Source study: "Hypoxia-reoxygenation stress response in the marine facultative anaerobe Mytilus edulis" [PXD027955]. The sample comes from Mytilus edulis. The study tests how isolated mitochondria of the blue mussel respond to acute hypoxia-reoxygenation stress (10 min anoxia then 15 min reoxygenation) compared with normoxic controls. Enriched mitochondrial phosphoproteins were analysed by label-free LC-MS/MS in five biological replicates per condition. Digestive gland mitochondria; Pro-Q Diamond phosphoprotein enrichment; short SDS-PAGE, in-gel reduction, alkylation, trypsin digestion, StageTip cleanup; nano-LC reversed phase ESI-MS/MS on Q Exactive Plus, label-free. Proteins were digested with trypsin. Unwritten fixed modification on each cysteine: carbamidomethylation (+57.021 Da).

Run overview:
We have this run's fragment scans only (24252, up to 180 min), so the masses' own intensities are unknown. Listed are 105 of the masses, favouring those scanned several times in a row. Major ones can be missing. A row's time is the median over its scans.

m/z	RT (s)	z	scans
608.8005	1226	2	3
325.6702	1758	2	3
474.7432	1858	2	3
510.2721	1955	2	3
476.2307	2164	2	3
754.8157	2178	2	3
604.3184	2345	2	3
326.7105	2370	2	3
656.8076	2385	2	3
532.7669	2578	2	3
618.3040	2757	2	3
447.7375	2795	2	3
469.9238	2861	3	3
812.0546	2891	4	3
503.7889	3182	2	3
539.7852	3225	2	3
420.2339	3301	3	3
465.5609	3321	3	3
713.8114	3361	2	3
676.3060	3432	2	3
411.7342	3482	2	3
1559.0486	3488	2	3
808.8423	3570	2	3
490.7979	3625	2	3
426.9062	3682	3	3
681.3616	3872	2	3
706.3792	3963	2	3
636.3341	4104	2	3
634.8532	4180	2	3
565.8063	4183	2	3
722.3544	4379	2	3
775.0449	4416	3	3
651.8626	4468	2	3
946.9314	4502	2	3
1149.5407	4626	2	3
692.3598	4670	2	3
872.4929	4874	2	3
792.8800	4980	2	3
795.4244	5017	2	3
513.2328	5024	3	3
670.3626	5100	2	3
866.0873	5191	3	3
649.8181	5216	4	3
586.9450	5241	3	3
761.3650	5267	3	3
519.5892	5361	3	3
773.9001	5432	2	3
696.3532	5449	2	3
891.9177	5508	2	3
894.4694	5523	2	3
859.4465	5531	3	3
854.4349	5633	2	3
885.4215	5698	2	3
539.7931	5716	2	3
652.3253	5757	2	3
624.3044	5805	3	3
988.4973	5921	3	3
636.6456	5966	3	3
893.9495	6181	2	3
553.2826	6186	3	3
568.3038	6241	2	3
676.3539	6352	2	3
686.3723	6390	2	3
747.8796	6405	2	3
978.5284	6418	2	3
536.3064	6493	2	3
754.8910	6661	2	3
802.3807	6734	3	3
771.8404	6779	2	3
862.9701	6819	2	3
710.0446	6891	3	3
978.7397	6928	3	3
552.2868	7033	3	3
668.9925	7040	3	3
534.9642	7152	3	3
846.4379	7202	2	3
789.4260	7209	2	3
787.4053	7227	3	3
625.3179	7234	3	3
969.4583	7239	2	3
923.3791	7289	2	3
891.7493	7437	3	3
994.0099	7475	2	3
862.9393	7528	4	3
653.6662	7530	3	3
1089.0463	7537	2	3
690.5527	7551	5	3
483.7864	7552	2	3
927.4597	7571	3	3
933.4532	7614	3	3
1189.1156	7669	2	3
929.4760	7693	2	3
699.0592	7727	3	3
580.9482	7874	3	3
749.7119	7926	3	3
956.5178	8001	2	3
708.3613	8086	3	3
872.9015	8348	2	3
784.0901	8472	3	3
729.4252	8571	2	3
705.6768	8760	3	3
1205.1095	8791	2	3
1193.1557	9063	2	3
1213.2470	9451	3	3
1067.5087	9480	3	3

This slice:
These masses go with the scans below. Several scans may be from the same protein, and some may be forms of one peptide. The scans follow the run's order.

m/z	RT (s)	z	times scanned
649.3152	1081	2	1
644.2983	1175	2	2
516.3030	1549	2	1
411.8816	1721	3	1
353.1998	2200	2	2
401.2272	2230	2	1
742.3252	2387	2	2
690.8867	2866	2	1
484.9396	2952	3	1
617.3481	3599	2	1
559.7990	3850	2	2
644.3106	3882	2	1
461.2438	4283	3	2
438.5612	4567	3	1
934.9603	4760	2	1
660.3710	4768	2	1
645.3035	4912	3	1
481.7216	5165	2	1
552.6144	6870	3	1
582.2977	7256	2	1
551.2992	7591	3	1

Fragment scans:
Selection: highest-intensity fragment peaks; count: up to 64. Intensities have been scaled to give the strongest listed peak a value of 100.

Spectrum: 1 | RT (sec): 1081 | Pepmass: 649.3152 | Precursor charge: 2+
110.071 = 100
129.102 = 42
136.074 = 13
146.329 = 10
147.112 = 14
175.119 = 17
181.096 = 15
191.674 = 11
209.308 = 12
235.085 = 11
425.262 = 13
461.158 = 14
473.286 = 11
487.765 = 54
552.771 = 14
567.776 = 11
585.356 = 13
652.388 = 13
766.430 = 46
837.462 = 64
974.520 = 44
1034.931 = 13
Interpreted peaks:
* 175.119 = y1
* 425.262 = y3
* 652.388 = y5
* 766.430 = y6
* 837.462 = y7
* 974.520 = y8
* 487.765 = y8(2+)
* 567.776 = y9(2+)
* 461.158 = b3
* 110.071 = H immonium
* 136.074 = Y immonium
Interpretation: YCHANNIIHR
How sure: 99%

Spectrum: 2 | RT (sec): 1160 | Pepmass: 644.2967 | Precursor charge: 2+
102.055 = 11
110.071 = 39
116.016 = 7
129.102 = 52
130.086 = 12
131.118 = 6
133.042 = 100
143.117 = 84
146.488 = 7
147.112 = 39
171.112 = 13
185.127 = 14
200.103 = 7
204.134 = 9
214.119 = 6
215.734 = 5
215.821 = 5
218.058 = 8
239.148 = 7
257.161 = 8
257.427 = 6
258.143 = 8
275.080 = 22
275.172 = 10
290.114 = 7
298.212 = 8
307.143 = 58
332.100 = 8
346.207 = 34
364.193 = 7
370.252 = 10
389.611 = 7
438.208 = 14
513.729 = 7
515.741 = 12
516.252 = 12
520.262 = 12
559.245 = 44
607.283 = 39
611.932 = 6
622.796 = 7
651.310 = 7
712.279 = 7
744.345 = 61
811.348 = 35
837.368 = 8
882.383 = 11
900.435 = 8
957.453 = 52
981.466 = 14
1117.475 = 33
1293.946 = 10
Interpreted peaks:
* 147.112 = y1
* 307.143 = y2
* 520.262 = y4
* 607.283 = y5
* 744.345 = y6
* 900.435 = y8
* 957.453 = y9
* 1117.475 = y10
* 559.245 = y10(2+)
* 171.112 = b2
* 882.383 = b9
* 981.466 = b10
* 129.102 = y1-18
* 130.086 = y1-17
* 290.114 = y2-17
* 143.117 = a2
* 214.119 = NV internal
* 218.058 = CG internal
* 275.080 = CGG internal
* 438.208 = VHSN internal
* 110.071 = H immonium
* 133.042 = C(cam) immonium
Interpretation: GLCGGVHSNVCK
How sure: 90%

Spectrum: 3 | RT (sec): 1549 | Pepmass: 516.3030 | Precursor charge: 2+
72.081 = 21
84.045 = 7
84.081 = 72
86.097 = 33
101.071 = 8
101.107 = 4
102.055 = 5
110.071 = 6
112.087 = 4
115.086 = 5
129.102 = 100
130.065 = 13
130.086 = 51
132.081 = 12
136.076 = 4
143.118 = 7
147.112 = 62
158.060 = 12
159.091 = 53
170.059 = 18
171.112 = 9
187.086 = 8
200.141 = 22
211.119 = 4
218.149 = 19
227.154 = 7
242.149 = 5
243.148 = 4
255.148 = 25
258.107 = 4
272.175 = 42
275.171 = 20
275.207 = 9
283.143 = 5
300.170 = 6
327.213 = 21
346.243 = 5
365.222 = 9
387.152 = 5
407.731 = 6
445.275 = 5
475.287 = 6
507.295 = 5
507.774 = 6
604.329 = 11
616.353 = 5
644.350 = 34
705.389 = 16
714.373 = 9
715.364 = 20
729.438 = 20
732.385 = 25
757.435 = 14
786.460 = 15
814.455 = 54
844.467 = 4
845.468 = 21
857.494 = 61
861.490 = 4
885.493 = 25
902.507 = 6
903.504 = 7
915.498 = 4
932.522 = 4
Interpreted peaks:
* 147.112 = y1
* 218.149 = y2
* 275.171 = y3
* 445.275 = y5
* 705.389 = y7
* 861.490 = y8
* 932.522 = y9
* 171.112 = b2
* 327.213 = b3
* 644.350 = b6
* 757.435 = b7
* 814.455 = b8
* 407.731 = b8(2+)
* 885.493 = b9
* 129.102 = y1-18
* 130.086 = y1-17
* 844.467 = y8-17
* 915.498 = y9-17
* 143.118 = a2
* 616.353 = a6
* 729.438 = a7
* 786.460 = a8
* 857.494 = a9
* 507.295 = precursor-18(2+)
* 242.149 = LGA internal
* 72.081 = V immonium
* 84.081 = K-17 immonium
* 86.097 = L/I immonium
* 101.107 = K immonium
* 112.087 = R-17 immonium
* 136.076 = Y immonium
Interpretation: VARPYGLGAK
How sure: 99%
Likely co-fragmented peptide: WLQEEAKK/2 at m/z 516.28, with y2 275.207, b2 300.170, y3 346.243, y4 475.287, y5 604.329, y6 732.385, y7 845.468

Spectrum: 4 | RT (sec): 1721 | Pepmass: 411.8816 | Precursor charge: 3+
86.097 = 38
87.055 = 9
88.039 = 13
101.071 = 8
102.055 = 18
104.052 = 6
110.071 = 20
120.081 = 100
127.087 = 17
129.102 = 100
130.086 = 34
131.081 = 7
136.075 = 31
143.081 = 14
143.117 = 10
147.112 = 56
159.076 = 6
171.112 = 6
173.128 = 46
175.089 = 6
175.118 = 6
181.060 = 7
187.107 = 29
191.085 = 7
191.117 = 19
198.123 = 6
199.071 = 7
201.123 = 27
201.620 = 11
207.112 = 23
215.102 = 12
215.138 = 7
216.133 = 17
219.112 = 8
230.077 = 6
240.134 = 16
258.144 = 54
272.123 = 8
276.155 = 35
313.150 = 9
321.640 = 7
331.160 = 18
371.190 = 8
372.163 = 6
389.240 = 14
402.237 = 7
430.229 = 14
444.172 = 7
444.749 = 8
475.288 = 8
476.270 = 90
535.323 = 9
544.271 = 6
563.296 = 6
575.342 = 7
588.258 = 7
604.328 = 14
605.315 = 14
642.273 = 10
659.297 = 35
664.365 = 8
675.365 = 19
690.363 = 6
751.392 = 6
Interpreted peaks:
* 147.112 = y1
* 276.155 = y2
* 389.240 = y3
* 476.270 = y4
* 575.342 = y5
* 690.363 = y6
* 216.133 = b2
* 331.160 = b3
* 430.229 = b4
* 544.271 = b5
* 659.297 = b6
* 129.102 = y1-18
* 130.086 = y1-17
* 258.144 = y2-18
* 198.123 = b2-18
* 313.150 = b3-18
* 642.273 = b6-17
* 321.640 = b6-17(2+)
* 402.237 = a4
* 444.172 = DVND internal
* 86.097 = L/I immonium
* 87.055 = N immonium
* 88.039 = D immonium
* 102.055 = E immonium
Interpretation: SKDVNDVSLEK
How sure: 99%

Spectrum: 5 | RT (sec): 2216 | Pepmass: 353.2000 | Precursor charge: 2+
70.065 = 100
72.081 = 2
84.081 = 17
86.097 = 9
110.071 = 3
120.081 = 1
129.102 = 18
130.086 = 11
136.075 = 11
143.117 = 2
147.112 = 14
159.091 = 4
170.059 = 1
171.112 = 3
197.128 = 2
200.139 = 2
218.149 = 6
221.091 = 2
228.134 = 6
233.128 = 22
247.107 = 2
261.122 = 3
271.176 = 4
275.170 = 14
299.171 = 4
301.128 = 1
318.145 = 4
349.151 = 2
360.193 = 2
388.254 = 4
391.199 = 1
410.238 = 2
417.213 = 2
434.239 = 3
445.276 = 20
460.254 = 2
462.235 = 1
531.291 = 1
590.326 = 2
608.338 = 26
Against scan 3, the neutral mass is about 326.21 Da lighter. Recurring here: that scan's y1, y2, y3 and y5. Shifted by that mass: that scan's b6 to 318.145 (b3 here).
Interpreted peaks:
* 147.112 = y1
* 218.149 = y2
* 275.170 = y3
* 388.254 = y4
* 445.276 = y5
* 608.338 = y6
* 261.122 = b2
* 318.145 = b3
* 129.102 = y1-18
* 130.086 = y1-17
* 200.139 = y2-18
* 233.128 = a2
* 143.117 = GL-28 internal
* 171.112 = GL internal
* 221.091 = YG internal
* 228.134 = GLG internal
* 299.171 = GLGA internal
* 391.199 = YGLG internal
* 70.065 = P immonium
* 84.081 = K-17 immonium
* 86.097 = L/I immonium
* 136.075 = Y immonium
Interpretation: PYGLGAK
How sure: 99%

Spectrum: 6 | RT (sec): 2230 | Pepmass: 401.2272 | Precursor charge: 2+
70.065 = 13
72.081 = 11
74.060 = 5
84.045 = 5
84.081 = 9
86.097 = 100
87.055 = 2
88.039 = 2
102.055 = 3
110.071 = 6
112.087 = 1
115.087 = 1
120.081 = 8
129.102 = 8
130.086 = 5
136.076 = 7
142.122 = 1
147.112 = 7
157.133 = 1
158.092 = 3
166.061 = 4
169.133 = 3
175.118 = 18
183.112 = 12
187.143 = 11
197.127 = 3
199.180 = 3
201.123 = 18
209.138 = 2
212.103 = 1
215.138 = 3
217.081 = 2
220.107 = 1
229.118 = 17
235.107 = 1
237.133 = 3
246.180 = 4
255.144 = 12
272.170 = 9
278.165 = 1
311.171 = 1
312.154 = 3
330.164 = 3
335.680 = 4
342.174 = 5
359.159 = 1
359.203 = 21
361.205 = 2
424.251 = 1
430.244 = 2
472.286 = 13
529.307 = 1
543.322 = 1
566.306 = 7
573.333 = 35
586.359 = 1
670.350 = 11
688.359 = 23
Interpreted peaks:
* 175.118 = y1
* 272.170 = y2
* 359.203 = y3
* 472.286 = y4
* 573.333 = y5
* 688.359 = y6
* 229.118 = b2
* 330.164 = b3
* 158.092 = y1-17
* 255.144 = y2-17
* 342.174 = y3-17
* 278.165 = y5-18(2+)
* 670.350 = y6-18
* 335.680 = y6-18(2+)
* 312.154 = b3-18
* 201.123 = a2
* 187.143 = TL-28 internal
* 197.127 = TL-18 internal
* 215.138 = TL internal
* 217.081 = DT internal
* 70.065 = P immonium
* 74.060 = T immonium
* 86.097 = L/I immonium
* 88.039 = D immonium
* 112.087 = R-17 immonium
Interpretation: LDTLSPR
How sure: 99%

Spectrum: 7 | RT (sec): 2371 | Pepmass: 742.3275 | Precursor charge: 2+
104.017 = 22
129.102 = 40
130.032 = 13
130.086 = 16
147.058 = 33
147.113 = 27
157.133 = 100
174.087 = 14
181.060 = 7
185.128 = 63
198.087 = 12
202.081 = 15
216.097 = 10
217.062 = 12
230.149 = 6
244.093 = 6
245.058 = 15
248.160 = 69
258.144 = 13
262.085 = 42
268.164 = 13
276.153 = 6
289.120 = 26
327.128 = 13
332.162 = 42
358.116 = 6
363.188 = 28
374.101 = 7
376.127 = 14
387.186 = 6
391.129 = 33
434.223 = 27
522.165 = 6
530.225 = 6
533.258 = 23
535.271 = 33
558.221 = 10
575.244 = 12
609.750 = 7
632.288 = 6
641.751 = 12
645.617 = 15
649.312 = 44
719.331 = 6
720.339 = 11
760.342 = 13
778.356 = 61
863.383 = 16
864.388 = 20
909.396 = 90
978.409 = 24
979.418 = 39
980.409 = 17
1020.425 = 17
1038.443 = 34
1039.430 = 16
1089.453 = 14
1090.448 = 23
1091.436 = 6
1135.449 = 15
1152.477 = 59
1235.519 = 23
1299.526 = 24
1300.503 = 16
Interpreted peaks:
* 147.113 = y1
* 248.160 = y2
* 363.188 = y3
* 434.223 = y4
* 535.271 = y5
* 649.312 = y6
* 778.356 = y7
* 909.396 = y8
* 1038.443 = y9
* 1152.477 = y10
* 1299.526 = y11
* 185.128 = b2
* 332.162 = b3
* 575.244 = b5
* 129.102 = y1-18
* 130.086 = y1-17
* 230.149 = y2-18
* 632.288 = y6-17
* 760.342 = y7-18
* 1020.425 = y9-18
* 1135.449 = y10-17
* 1235.519 = y11-64
* 641.751 = y11-17(2+)
* 268.164 = b3-64
* 558.221 = b5-17
* 157.133 = a2
* 198.087 = NT-18 internal
* 216.097 = NT internal
* 244.093 = NE internal
* 262.085 = M[+15.9949]N internal
* 391.129 = M[+15.9949]NE internal
* 522.165 = M[+15.9949]NEM internal
Interpretation: AIM[+15.9949]NEMENTADTK
How sure: 99%

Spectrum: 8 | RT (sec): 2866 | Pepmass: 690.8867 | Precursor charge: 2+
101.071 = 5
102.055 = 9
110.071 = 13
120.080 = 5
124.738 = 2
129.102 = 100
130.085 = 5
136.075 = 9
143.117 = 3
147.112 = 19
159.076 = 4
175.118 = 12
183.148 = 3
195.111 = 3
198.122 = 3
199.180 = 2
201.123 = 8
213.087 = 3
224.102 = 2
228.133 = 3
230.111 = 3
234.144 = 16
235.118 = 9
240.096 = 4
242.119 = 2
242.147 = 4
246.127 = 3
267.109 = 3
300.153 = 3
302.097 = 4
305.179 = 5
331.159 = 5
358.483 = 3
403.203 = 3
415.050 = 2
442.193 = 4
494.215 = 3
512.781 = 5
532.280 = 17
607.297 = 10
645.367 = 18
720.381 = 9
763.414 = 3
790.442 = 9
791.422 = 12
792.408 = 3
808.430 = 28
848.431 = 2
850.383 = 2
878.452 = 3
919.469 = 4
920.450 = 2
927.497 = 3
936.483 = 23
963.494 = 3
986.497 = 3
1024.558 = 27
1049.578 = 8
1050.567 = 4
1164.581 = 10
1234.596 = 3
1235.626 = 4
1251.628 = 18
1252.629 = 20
Interpreted peaks:
* 147.112 = y1
* 234.144 = y2
* 305.179 = y3
* 790.442 = y7
* 927.497 = y8
* 1024.558 = y9
* 512.781 = y9(2+)
* 963.494 = b8
* 129.102 = y1-18
* 130.085 = y1-17
* 201.123 = a2
* 494.215 = PHCV internal
* 607.297 = PHCVL internal
* 720.381 = PHCVLL internal
* 110.071 = H immonium
Interpretation: DLKPHCVLLASK
How sure: 99%

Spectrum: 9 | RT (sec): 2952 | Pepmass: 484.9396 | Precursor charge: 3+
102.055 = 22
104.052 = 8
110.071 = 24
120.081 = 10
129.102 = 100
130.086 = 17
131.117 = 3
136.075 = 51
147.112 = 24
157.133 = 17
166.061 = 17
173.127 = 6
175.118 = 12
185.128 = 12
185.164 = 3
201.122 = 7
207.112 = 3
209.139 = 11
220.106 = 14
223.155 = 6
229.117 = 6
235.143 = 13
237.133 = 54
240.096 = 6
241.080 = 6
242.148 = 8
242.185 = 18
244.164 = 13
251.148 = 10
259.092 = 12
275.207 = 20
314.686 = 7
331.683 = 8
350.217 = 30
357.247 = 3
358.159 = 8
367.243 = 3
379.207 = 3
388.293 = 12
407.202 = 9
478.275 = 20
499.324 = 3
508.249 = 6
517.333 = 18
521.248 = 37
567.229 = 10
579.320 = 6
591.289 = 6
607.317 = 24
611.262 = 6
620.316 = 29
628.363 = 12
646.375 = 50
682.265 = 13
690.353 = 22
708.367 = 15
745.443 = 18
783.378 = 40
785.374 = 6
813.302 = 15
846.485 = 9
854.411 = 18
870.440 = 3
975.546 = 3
Interpreted peaks:
* 147.112 = y1
* 275.207 = y2
* 388.293 = y3
* 517.333 = y4
* 646.375 = y5
* 745.443 = y6
* 846.485 = y7
* 237.133 = b2
* 350.217 = b3
* 478.275 = b4
* 607.317 = b5
* 708.367 = b6
* 129.102 = y1-18
* 130.086 = y1-17
* 499.324 = y4-18
* 628.363 = y5-18
* 314.686 = y5-18(2+)
* 690.353 = b6-18
* 209.139 = a2
* 579.320 = a5
* 358.159 = VEE internal
* 379.207 = HLQ internal
* 508.249 = HLQE internal
* 102.055 = E immonium
* 110.071 = H immonium
Interpretation: VHLQETVEELKK
How sure: 99%

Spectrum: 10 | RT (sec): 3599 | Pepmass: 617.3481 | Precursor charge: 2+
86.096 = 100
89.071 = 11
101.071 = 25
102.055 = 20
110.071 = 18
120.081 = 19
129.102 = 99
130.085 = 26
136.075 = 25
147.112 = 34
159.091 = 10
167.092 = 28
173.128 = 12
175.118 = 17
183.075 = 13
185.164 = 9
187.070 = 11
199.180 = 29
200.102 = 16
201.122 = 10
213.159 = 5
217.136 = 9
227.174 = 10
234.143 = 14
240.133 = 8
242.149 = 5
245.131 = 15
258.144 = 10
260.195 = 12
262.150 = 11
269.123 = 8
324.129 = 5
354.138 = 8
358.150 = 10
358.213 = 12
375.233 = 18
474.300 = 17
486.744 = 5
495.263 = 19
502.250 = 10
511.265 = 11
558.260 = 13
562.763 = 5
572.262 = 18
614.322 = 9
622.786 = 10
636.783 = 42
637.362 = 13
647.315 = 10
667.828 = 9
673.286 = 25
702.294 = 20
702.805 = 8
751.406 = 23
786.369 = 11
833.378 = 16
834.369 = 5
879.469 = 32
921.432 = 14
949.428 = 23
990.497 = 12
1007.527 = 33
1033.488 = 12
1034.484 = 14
Interpreted peaks:
* 175.118 = y1
* 262.150 = y2
* 375.233 = y3
* 474.300 = y4
* 637.362 = y5
* 751.406 = y6
* 879.469 = y7
* 1007.527 = y8
* 227.174 = b2
* 990.497 = y8-17
* 495.263 = y8-18(2+)
* 199.180 = a2
* 86.096 = L/I immonium
* 101.071 = Q immonium
* 136.075 = Y immonium
Interpretation: ILQQNYVISR
How sure: 90%

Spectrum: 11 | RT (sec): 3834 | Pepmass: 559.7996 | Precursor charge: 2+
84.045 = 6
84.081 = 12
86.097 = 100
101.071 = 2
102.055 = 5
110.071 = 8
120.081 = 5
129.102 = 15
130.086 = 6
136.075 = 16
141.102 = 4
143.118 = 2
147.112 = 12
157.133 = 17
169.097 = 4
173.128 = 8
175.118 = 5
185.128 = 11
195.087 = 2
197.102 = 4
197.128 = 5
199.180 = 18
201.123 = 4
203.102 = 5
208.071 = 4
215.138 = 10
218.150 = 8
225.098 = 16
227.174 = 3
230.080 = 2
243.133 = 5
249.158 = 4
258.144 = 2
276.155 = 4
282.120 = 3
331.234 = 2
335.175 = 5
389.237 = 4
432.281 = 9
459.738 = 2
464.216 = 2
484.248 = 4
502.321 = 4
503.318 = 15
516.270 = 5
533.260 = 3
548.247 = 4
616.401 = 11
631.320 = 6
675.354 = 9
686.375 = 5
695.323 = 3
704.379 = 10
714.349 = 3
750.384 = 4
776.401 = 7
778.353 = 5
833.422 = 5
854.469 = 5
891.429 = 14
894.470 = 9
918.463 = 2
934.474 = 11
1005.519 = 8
Interpreted peaks:
* 147.112 = y1
* 276.155 = y2
* 389.237 = y3
* 502.321 = y4
* 704.379 = y6
* 833.422 = y7
* 934.474 = y8
* 185.128 = b2
* 129.102 = y1-18
* 130.086 = y1-17
* 258.144 = y2-18
* 686.375 = y6-18
* 157.133 = a2
* 84.045 = E-18 immonium
* 84.081 = K-17 immonium
* 86.097 = L/I immonium
* 102.055 = E immonium
Interpretation: LATESDLLEK
How sure: 99%

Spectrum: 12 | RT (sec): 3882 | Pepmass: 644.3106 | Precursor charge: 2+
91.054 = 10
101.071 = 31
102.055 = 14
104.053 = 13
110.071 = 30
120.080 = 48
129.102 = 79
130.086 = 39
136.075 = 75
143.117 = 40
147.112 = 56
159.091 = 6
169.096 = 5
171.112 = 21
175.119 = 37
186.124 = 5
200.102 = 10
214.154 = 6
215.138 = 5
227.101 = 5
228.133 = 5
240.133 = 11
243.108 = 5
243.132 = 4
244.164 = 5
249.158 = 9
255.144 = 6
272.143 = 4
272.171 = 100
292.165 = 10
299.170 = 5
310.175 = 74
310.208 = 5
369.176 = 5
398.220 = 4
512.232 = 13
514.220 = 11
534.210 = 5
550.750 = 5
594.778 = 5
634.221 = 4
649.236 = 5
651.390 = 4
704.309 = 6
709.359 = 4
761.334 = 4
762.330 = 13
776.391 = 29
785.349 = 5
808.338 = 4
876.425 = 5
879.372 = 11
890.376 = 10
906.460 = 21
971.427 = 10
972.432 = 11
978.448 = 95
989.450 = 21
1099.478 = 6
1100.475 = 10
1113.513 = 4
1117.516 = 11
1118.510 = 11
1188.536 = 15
Interpreted peaks:
* 147.112 = y1
* 310.175 = y2
* 512.232 = y4
* 649.236 = y5
* 762.330 = y6
* 989.450 = y8
* 1117.516 = y9
* 1188.536 = y10
* 594.778 = y10(2+)
* 171.112 = b2
* 299.170 = b3
* 776.391 = b7
* 978.448 = b9
* 129.102 = y1-18
* 130.086 = y1-17
* 292.165 = y2-18
* 972.432 = y8-17
* 1100.475 = y9-17
* 550.750 = y9-17(2+)
* 143.117 = a2
* 200.102 = AQ internal
* 228.133 = NI internal
* 243.108 = QN internal
* 101.071 = Q immonium
* 136.075 = Y immonium
* 1118.510 = y9+i
Interpretation: VAQNILDSDYK plus a sodium ion in place of a proton (+21.982 Da), site not determined
How sure: 90%

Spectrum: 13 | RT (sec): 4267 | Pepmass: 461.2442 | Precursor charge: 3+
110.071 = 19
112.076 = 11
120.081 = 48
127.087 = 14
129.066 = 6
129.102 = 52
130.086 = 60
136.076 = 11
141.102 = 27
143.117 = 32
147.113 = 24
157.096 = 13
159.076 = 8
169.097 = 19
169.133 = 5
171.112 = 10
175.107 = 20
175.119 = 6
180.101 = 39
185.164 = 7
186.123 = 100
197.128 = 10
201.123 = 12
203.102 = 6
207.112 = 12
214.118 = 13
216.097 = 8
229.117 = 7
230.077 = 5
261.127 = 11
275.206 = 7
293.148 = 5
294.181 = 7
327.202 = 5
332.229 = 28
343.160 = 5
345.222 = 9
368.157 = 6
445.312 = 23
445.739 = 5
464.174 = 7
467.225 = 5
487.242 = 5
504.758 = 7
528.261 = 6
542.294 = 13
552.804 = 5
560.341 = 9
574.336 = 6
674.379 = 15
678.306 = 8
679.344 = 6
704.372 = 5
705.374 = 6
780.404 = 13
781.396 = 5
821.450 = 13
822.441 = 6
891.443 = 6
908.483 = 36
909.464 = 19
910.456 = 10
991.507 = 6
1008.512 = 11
Interpreted peaks:
* 147.113 = y1
* 275.206 = y2
* 332.229 = y3
* 445.312 = y4
* 560.341 = y5
* 674.379 = y6
* 821.450 = y7
* 908.483 = y8
* 528.261 = y9(2+)
* 214.118 = b2
* 327.202 = b3
* 129.102 = y1-18
* 130.086 = y1-17
* 445.739 = y8-18(2+)
* 186.123 = a2
* 143.117 = IG-28 internal
* 171.112 = IG internal
* 201.123 = DI-28 internal
* 229.117 = DI internal
* 230.077 = ND internal
* 261.127 = LM[+15.9949] internal
* 343.160 = NDI internal
* 464.174 = SFND internal
* 120.081 = F immonium
Interpretation: NVLM[+15.9949]SFNDIGKK
How sure: 99%

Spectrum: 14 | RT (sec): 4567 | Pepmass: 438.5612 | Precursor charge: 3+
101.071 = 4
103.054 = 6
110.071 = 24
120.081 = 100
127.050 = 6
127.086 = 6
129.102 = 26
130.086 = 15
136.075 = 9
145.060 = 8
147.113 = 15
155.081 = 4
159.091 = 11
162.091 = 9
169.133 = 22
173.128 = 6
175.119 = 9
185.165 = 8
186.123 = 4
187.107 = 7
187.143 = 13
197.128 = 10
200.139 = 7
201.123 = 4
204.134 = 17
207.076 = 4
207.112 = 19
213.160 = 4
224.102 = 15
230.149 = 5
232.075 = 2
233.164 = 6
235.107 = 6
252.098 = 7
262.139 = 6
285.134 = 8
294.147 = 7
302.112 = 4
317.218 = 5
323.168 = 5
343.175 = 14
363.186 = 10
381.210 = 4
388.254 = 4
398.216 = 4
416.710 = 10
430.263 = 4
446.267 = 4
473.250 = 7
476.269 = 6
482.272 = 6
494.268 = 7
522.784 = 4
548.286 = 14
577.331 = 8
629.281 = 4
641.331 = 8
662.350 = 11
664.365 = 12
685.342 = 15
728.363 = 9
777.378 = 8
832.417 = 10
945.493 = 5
Interpreted peaks:
* 147.113 = y1
* 204.134 = y2
* 317.218 = y3
* 388.254 = y4
* 548.286 = y5
* 685.342 = y6
* 343.175 = y6(2+)
* 832.417 = y7
* 416.710 = y7(2+)
* 945.493 = y8
* 473.250 = y8(2+)
* 522.784 = y9(2+)
* 381.210 = y10(3+)
* 129.102 = y1-18
* 130.086 = y1-17
* 186.123 = y2-18
* 187.107 = y2-17
* 252.098 = b3-18
* 145.060 = a2
* 127.086 = GP-28 internal
* 155.081 = GP internal
* 169.133 = PV-28 internal
* 185.165 = VL-28 internal
* 197.128 = PV internal
* 213.160 = VL internal
* 232.075 = CA internal
* 285.134 = FH internal
* 398.216 = LFH internal
* 110.071 = H immonium
* 120.081 = F immonium
Interpretation: DGPVLFHCAIGK
How sure: 99%

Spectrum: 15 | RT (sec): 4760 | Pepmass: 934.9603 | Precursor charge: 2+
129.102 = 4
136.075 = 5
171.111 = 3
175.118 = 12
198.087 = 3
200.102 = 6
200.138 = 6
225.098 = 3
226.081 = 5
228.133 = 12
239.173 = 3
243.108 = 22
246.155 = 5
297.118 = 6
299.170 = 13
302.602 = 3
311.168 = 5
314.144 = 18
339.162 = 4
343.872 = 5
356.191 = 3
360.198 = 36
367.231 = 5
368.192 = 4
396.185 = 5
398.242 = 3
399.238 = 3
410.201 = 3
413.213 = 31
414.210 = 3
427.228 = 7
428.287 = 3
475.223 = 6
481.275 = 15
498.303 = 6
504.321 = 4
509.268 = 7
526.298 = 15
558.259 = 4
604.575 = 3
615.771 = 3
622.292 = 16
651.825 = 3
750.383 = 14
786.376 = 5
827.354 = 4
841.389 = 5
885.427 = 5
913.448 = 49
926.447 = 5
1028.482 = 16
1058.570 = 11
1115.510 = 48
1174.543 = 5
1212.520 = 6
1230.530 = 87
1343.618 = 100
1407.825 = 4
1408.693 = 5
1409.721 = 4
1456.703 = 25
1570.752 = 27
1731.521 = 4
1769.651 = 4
Against scan 12, this peptide measures about 581.30 Da heavier. Recurring here: scan 12's b2 and b3. Shifted by that mass, divided by the ion's charge: that scan's y5 to 1230.530 (y10 here), y6 to 1343.618 (y11 here), y8 to 1570.752 (y13 here), y10(2+) to 885.427 (y15(2+) here).
Interpreted peaks:
* 175.118 = y1
* 246.155 = y2
* 360.198 = y3
* 475.223 = y4
* 622.292 = y5
* 750.383 = y6
* 913.448 = y7
* 1028.482 = y8
* 1115.510 = y9
* 558.259 = y9(2+)
* 1230.530 = y10
* 615.771 = y10(2+)
* 1343.618 = y11
* 1456.703 = y12
* 1570.752 = y13
* 885.427 = y15(2+)
* 171.111 = b2
* 299.170 = b3
* 413.213 = b4
* 526.298 = b5
* 1212.520 = y10-18
* 841.389 = y14-17(2+)
* 396.185 = b4-17
* 509.268 = b5-17
* 498.303 = a5
* 926.447 = precursor-17(2+)
* 200.102 = AQ internal
* 200.138 = NI-28 internal
* 228.133 = NI internal
* 243.108 = QN internal
* 314.144 = AQN internal
* 356.191 = QNI internal
* 427.228 = AQNI internal
* 136.075 = Y immonium
Interpretation: VAQNILDSDYKFDNAR
How sure: 99%

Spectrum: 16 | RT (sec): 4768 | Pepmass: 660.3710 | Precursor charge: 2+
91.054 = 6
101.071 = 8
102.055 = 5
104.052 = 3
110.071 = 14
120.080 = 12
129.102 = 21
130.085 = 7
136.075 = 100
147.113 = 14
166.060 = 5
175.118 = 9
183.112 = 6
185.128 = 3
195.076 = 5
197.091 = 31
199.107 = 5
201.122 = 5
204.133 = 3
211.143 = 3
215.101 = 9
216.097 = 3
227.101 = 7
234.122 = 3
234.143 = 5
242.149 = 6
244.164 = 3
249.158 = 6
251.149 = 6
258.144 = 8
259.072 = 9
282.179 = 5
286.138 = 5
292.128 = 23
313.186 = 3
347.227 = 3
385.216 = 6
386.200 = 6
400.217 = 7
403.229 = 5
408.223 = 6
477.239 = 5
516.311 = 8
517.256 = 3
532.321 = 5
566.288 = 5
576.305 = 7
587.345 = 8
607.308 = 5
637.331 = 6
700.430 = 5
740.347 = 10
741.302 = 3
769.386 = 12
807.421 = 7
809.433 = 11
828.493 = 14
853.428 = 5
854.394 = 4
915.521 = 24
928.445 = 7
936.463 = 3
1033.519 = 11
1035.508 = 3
Interpreted peaks:
* 147.113 = y1
* 403.229 = y3
* 516.311 = y4
* 587.345 = y5
* 700.430 = y6
* 828.493 = y8
* 915.521 = y9
* 292.128 = b3
* 129.102 = y1-18
* 130.085 = y1-17
* 258.144 = y2-17
* 385.216 = y3-18
* 386.200 = y3-17
* 101.071 = a2
* 183.112 = LS-18 internal
* 185.128 = AL internal
* 201.122 = LS internal
* 216.097 = SGA internal
* 242.149 = LQ internal
* 313.186 = ALQ internal
* 136.075 = Y immonium
Interpretation: AGYLSGALALQQK
How sure: 99%
Likely co-fragmented peptide: IHPLAYNLQYQAASNFK/3 at m/z 660.01, with b2 251.149, y3 408.223, b5 532.321, y5 566.288, y6 637.331, y8 928.445

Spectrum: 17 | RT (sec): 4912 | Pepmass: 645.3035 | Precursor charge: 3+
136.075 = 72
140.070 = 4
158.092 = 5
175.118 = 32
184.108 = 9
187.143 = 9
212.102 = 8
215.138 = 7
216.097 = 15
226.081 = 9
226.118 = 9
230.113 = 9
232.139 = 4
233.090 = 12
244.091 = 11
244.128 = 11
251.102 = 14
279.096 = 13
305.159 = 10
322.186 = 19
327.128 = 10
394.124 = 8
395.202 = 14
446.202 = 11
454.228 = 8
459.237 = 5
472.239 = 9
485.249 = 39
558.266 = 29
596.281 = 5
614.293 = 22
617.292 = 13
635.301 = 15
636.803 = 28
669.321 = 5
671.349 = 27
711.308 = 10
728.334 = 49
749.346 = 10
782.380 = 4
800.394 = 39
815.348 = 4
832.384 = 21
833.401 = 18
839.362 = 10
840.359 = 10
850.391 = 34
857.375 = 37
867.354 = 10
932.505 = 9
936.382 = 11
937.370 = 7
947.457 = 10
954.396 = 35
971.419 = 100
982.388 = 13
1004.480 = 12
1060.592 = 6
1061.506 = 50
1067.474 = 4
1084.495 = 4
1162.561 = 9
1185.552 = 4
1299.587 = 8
Interpreted peaks:
* 175.118 = y1
* 322.186 = y2
* 485.249 = y3
* 614.293 = y4
* 728.334 = y5
* 857.375 = y6
* 971.419 = y7
* 1084.495 = y8
* 1185.552 = y9
* 1299.587 = y10
* 279.096 = b2
* 394.124 = b3
* 635.301 = b5
* 749.346 = b6
* 850.391 = b7
* 158.092 = y1-17
* 305.159 = y2-17
* 596.281 = y4-18
* 711.308 = y5-17
* 839.362 = y6-18
* 954.396 = y7-17
* 1067.474 = y8-17
* 617.292 = b5-18
* 832.384 = b7-18
* 251.102 = a2
* 187.143 = TL-28 internal
* 215.138 = TL internal
* 216.097 = NT internal
* 226.081 = NE-18 internal
* 244.091 = NE internal
* 244.128 = DK internal
* 472.239 = DDKI internal
* 136.075 = Y immonium
* 840.359 = y6-18+i
Interpretation: YDDKINTLNENEYFR
How sure: 99%

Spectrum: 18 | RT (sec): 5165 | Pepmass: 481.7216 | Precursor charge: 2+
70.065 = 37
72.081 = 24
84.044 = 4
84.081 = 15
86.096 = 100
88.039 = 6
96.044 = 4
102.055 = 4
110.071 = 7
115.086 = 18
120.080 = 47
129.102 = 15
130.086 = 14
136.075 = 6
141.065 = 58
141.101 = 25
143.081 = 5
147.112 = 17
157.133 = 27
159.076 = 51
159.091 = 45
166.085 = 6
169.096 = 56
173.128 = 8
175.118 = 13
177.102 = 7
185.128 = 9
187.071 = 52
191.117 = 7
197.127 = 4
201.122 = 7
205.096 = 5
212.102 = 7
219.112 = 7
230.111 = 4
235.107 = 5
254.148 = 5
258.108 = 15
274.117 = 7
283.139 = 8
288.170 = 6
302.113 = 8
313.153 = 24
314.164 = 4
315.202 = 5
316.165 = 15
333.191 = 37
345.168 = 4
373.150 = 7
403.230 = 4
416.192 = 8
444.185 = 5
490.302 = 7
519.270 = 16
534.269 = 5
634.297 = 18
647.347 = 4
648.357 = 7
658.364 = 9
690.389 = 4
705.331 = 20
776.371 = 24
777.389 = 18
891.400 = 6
Interpreted peaks:
* 147.112 = y1
* 333.191 = y2
* 519.270 = y3
* 634.297 = y4
* 705.331 = y5
* 776.371 = y6
* 891.400 = y7
* 187.071 = b2
* 258.108 = b3
* 129.102 = y1-18
* 130.086 = y1-17
* 316.165 = y2-17
* 159.076 = a2
* 230.111 = a3
* 373.150 = ADW internal
* 444.185 = AADW internal
* 84.081 = K-17 immonium
* 88.039 = D immonium
* 159.091 = W immonium
Interpretation: ADAADWWK
How sure: 99%

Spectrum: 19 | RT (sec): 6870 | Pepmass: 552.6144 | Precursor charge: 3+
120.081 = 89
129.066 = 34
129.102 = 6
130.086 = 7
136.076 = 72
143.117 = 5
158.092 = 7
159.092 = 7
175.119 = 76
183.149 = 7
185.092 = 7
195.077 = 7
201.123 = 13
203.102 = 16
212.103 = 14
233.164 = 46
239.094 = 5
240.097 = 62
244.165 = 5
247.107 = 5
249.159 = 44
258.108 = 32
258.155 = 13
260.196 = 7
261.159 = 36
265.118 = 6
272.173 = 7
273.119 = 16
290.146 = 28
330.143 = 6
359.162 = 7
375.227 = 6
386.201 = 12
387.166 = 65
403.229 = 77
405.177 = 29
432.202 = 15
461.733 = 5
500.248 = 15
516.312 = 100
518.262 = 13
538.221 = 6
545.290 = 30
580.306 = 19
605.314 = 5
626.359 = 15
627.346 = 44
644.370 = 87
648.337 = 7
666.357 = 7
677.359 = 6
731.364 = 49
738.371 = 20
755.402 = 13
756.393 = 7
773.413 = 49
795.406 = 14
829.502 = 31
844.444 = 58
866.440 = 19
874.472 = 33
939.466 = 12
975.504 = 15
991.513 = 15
Interpreted peaks:
* 175.119 = y1
* 290.146 = y2
* 403.229 = y3
* 516.312 = y4
* 644.370 = y5
* 773.413 = y6
* 874.472 = y7
* 975.504 = y8
* 258.108 = b2
* 405.177 = b3
* 518.262 = b4
* 158.092 = y1-17
* 273.119 = y2-17
* 386.201 = y3-17
* 626.359 = y5-18
* 627.346 = y5-17
* 755.402 = y6-18
* 756.393 = y6-17
* 240.097 = b2-18
* 387.166 = b3-18
* 500.248 = b4-18
* 185.092 = TT-18 internal
* 203.102 = TT internal
* 233.164 = FL-28 internal
* 247.107 = YT-18 internal
* 261.159 = FL internal
* 265.118 = YT internal
* 120.081 = F immonium
* 136.076 = Y immonium
Interpretation: EQFLYTTEQLLDR
How sure: 99%

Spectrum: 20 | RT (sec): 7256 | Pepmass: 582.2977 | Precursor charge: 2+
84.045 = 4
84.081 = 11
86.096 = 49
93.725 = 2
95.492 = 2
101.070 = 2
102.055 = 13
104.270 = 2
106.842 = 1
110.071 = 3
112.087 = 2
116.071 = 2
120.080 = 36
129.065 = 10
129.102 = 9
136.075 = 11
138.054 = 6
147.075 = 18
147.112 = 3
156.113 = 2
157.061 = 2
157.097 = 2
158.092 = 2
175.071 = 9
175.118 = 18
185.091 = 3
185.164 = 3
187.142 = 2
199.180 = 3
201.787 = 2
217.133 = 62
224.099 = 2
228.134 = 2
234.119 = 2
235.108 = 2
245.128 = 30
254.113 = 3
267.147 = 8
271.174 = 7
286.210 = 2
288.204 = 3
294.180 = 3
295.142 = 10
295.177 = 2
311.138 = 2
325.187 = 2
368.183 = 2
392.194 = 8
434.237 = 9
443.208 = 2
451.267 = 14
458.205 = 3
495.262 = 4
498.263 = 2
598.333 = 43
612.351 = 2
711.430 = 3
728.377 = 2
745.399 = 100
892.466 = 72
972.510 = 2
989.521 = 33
Interpreted peaks:
* 175.118 = y1
* 288.204 = y2
* 451.267 = y3
* 598.333 = y4
* 745.399 = y5
* 892.466 = y6
* 989.521 = y7
* 495.262 = y7(2+)
* 175.071 = b2
* 158.092 = y1-17
* 271.174 = y2-17
* 434.237 = y3-17
* 728.377 = y5-17
* 157.061 = b2-18
* 254.113 = b3-18
* 147.075 = a2
* 157.097 = SP-28 internal
* 185.091 = SP internal
* 217.133 = PF-28 internal
* 245.128 = PF internal
* 267.147 = FF-28 internal
* 295.142 = FF internal
* 311.138 = FY internal
* 392.194 = PFF internal
* 458.205 = FFY internal
* 86.096 = L/I immonium
* 112.087 = R-17 immonium
* 120.080 = F immonium
* 136.075 = Y immonium
Interpretation: SSPFFFYLR
How sure: 99%

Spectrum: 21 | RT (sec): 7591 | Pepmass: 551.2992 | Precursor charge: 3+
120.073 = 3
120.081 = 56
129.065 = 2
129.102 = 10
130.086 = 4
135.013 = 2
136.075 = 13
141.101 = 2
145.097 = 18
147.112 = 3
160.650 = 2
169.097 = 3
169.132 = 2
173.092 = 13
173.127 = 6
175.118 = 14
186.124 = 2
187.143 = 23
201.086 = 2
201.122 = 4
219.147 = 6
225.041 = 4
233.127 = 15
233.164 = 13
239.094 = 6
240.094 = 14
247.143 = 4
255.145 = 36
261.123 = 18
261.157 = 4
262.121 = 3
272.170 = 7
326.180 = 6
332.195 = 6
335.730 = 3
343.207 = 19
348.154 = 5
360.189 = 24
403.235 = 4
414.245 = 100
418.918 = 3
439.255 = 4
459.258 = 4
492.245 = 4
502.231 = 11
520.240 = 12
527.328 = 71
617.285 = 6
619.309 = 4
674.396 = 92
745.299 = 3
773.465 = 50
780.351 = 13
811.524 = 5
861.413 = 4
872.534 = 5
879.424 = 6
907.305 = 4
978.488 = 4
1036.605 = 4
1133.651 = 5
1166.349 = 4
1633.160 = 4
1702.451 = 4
Interpreted peaks:
* 175.118 = y1
* 272.170 = y2
* 343.207 = y3
* 414.245 = y4
* 527.328 = y5
* 674.396 = y6
* 773.465 = y7
* 872.534 = y8
* 173.092 = b2
* 520.240 = b5
* 617.285 = b6
* 780.351 = b7
* 879.424 = b8
* 978.488 = b9
* 255.145 = y2-17
* 326.180 = y3-17
* 502.231 = b5-18
* 861.413 = b8-18
* 145.097 = a2
* 492.245 = a5
* 141.101 = AP-28 internal
* 169.097 = AP internal
* 201.086 = AE internal
* 219.147 = VF-28 internal
* 233.127 = PY-28 internal
* 233.164 = FI-28 internal
* 247.143 = VF internal
* 261.123 = PY internal
* 261.157 = FI internal
* 332.195 = FIA internal
* 348.154 = AEF internal
* 360.189 = PYV internal
* 403.235 = FIAA internal
* 459.258 = PYVV internal
* 120.081 = F immonium
* 136.075 = Y immonium
Interpretation: TAEFAPYVVFIAAPR
How sure: 99%

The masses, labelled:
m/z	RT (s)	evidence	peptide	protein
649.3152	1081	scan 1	YCHANNIIHR	Peripheral plasma membrane protein CASK (A0A8S3TPR1)
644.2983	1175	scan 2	GLCGGVHSNVCK	F-ATPase gamma subunit (A0A8S3PYB2)
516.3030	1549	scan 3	VARPYGLGAK	F-ATPase gamma subunit (A0A8S3PYB2)
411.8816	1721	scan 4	SKDVNDVSLEK	Peripheral plasma membrane protein CASK (A0A8S3TPR1)
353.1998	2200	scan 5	PYGLGAK	F-ATPase gamma subunit (A0A8S3PYB2)
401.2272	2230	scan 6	LDTLSPR	Uncharacterized protein (A0A8S3TMD1)
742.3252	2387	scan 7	AIM[+15.9949]NEMENTADTK	F-ATPase gamma subunit (A0A8S3PYB2)
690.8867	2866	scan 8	DLKPHCVLLASK	Peripheral plasma membrane protein CASK (A0A8S3TPR1)
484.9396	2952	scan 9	VHLQETVEELKK	Peripheral plasma membrane protein CASK (A0A8S3TPR1)
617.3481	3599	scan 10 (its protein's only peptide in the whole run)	ILQQNYVISR	WSC domain-containing protein (A0A8S3TLT4) (rests on one peptide)
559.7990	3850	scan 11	LATESDLLEK	Peripheral plasma membrane protein CASK (A0A8S3TPR1)
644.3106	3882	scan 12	VAQNILDSDYK, carrying a sodium ion in place of a proton (+21.982 Da) at an undetermined site	F-ATPase gamma subunit (A0A8S3PYB2)
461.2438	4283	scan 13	NVLM[+15.9949]SFNDIGKK	F-ATPase gamma subunit (A0A8S3PYB2)
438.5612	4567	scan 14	DGPVLFHCAIGK	Uncharacterized protein (A0A8S3TMD1)
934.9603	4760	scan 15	VAQNILDSDYKFDNAR	F-ATPase gamma subunit (A0A8S3PYB2)
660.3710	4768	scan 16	AGYLSGALALQQK	LanC-like protein 3 homolog,LanC-like protein 3 (A0A8S3R564)
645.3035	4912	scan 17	YDDKINTLNENEYFR	E3 ubiquitin-protein ligase CBL (A0A8S3QIL2)
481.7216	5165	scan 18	ADAADWWK	E3 ubiquitin-protein ligase CBL (A0A8S3QIL2)
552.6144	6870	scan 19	EQFLYTTEQLLDR	AFG3 (A0A8S3TA38)
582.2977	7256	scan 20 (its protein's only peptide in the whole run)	SSPFFFYLR	ATPeVS1 (A0A8S3TRM7) (rests on one peptide)
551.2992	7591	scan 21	TAEFAPYVVFIAAPR	Peripheral plasma membrane protein CASK (A0A8S3TPR1)

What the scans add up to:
- Scans 1, 4, 8, 9, 11 and 21: 6 peptides of Peripheral plasma membrane protein CASK (MEDL_45082, A0A8S3TPR1). These scans cover residues 179-200, 332-343, 801-815 and 825-845 of its 887 residues.
- Scans 2, 3, 5, 7, 12, 13 and 15: 7 peptides of F-ATPase gamma subunit (MEDL_4040, A0A8S3PYB2). These scans cover residues 58-67, 78-89, 93-105, 124-135 and 145-160 of its 273 residues.
- Scans 6 and 14: 2 peptides of Uncharacterized protein (MEDL_47413, A0A8S3TMD1). These scans cover residues 32-38 and 383-394 of its 706 residues.
- Scans 17 and 18: 2 peptides of E3 ubiquitin-protein ligase CBL (MEDL_9539, A0A8S3QIL2). These scans cover residues 80-94 and 162-169 of its 175 residues.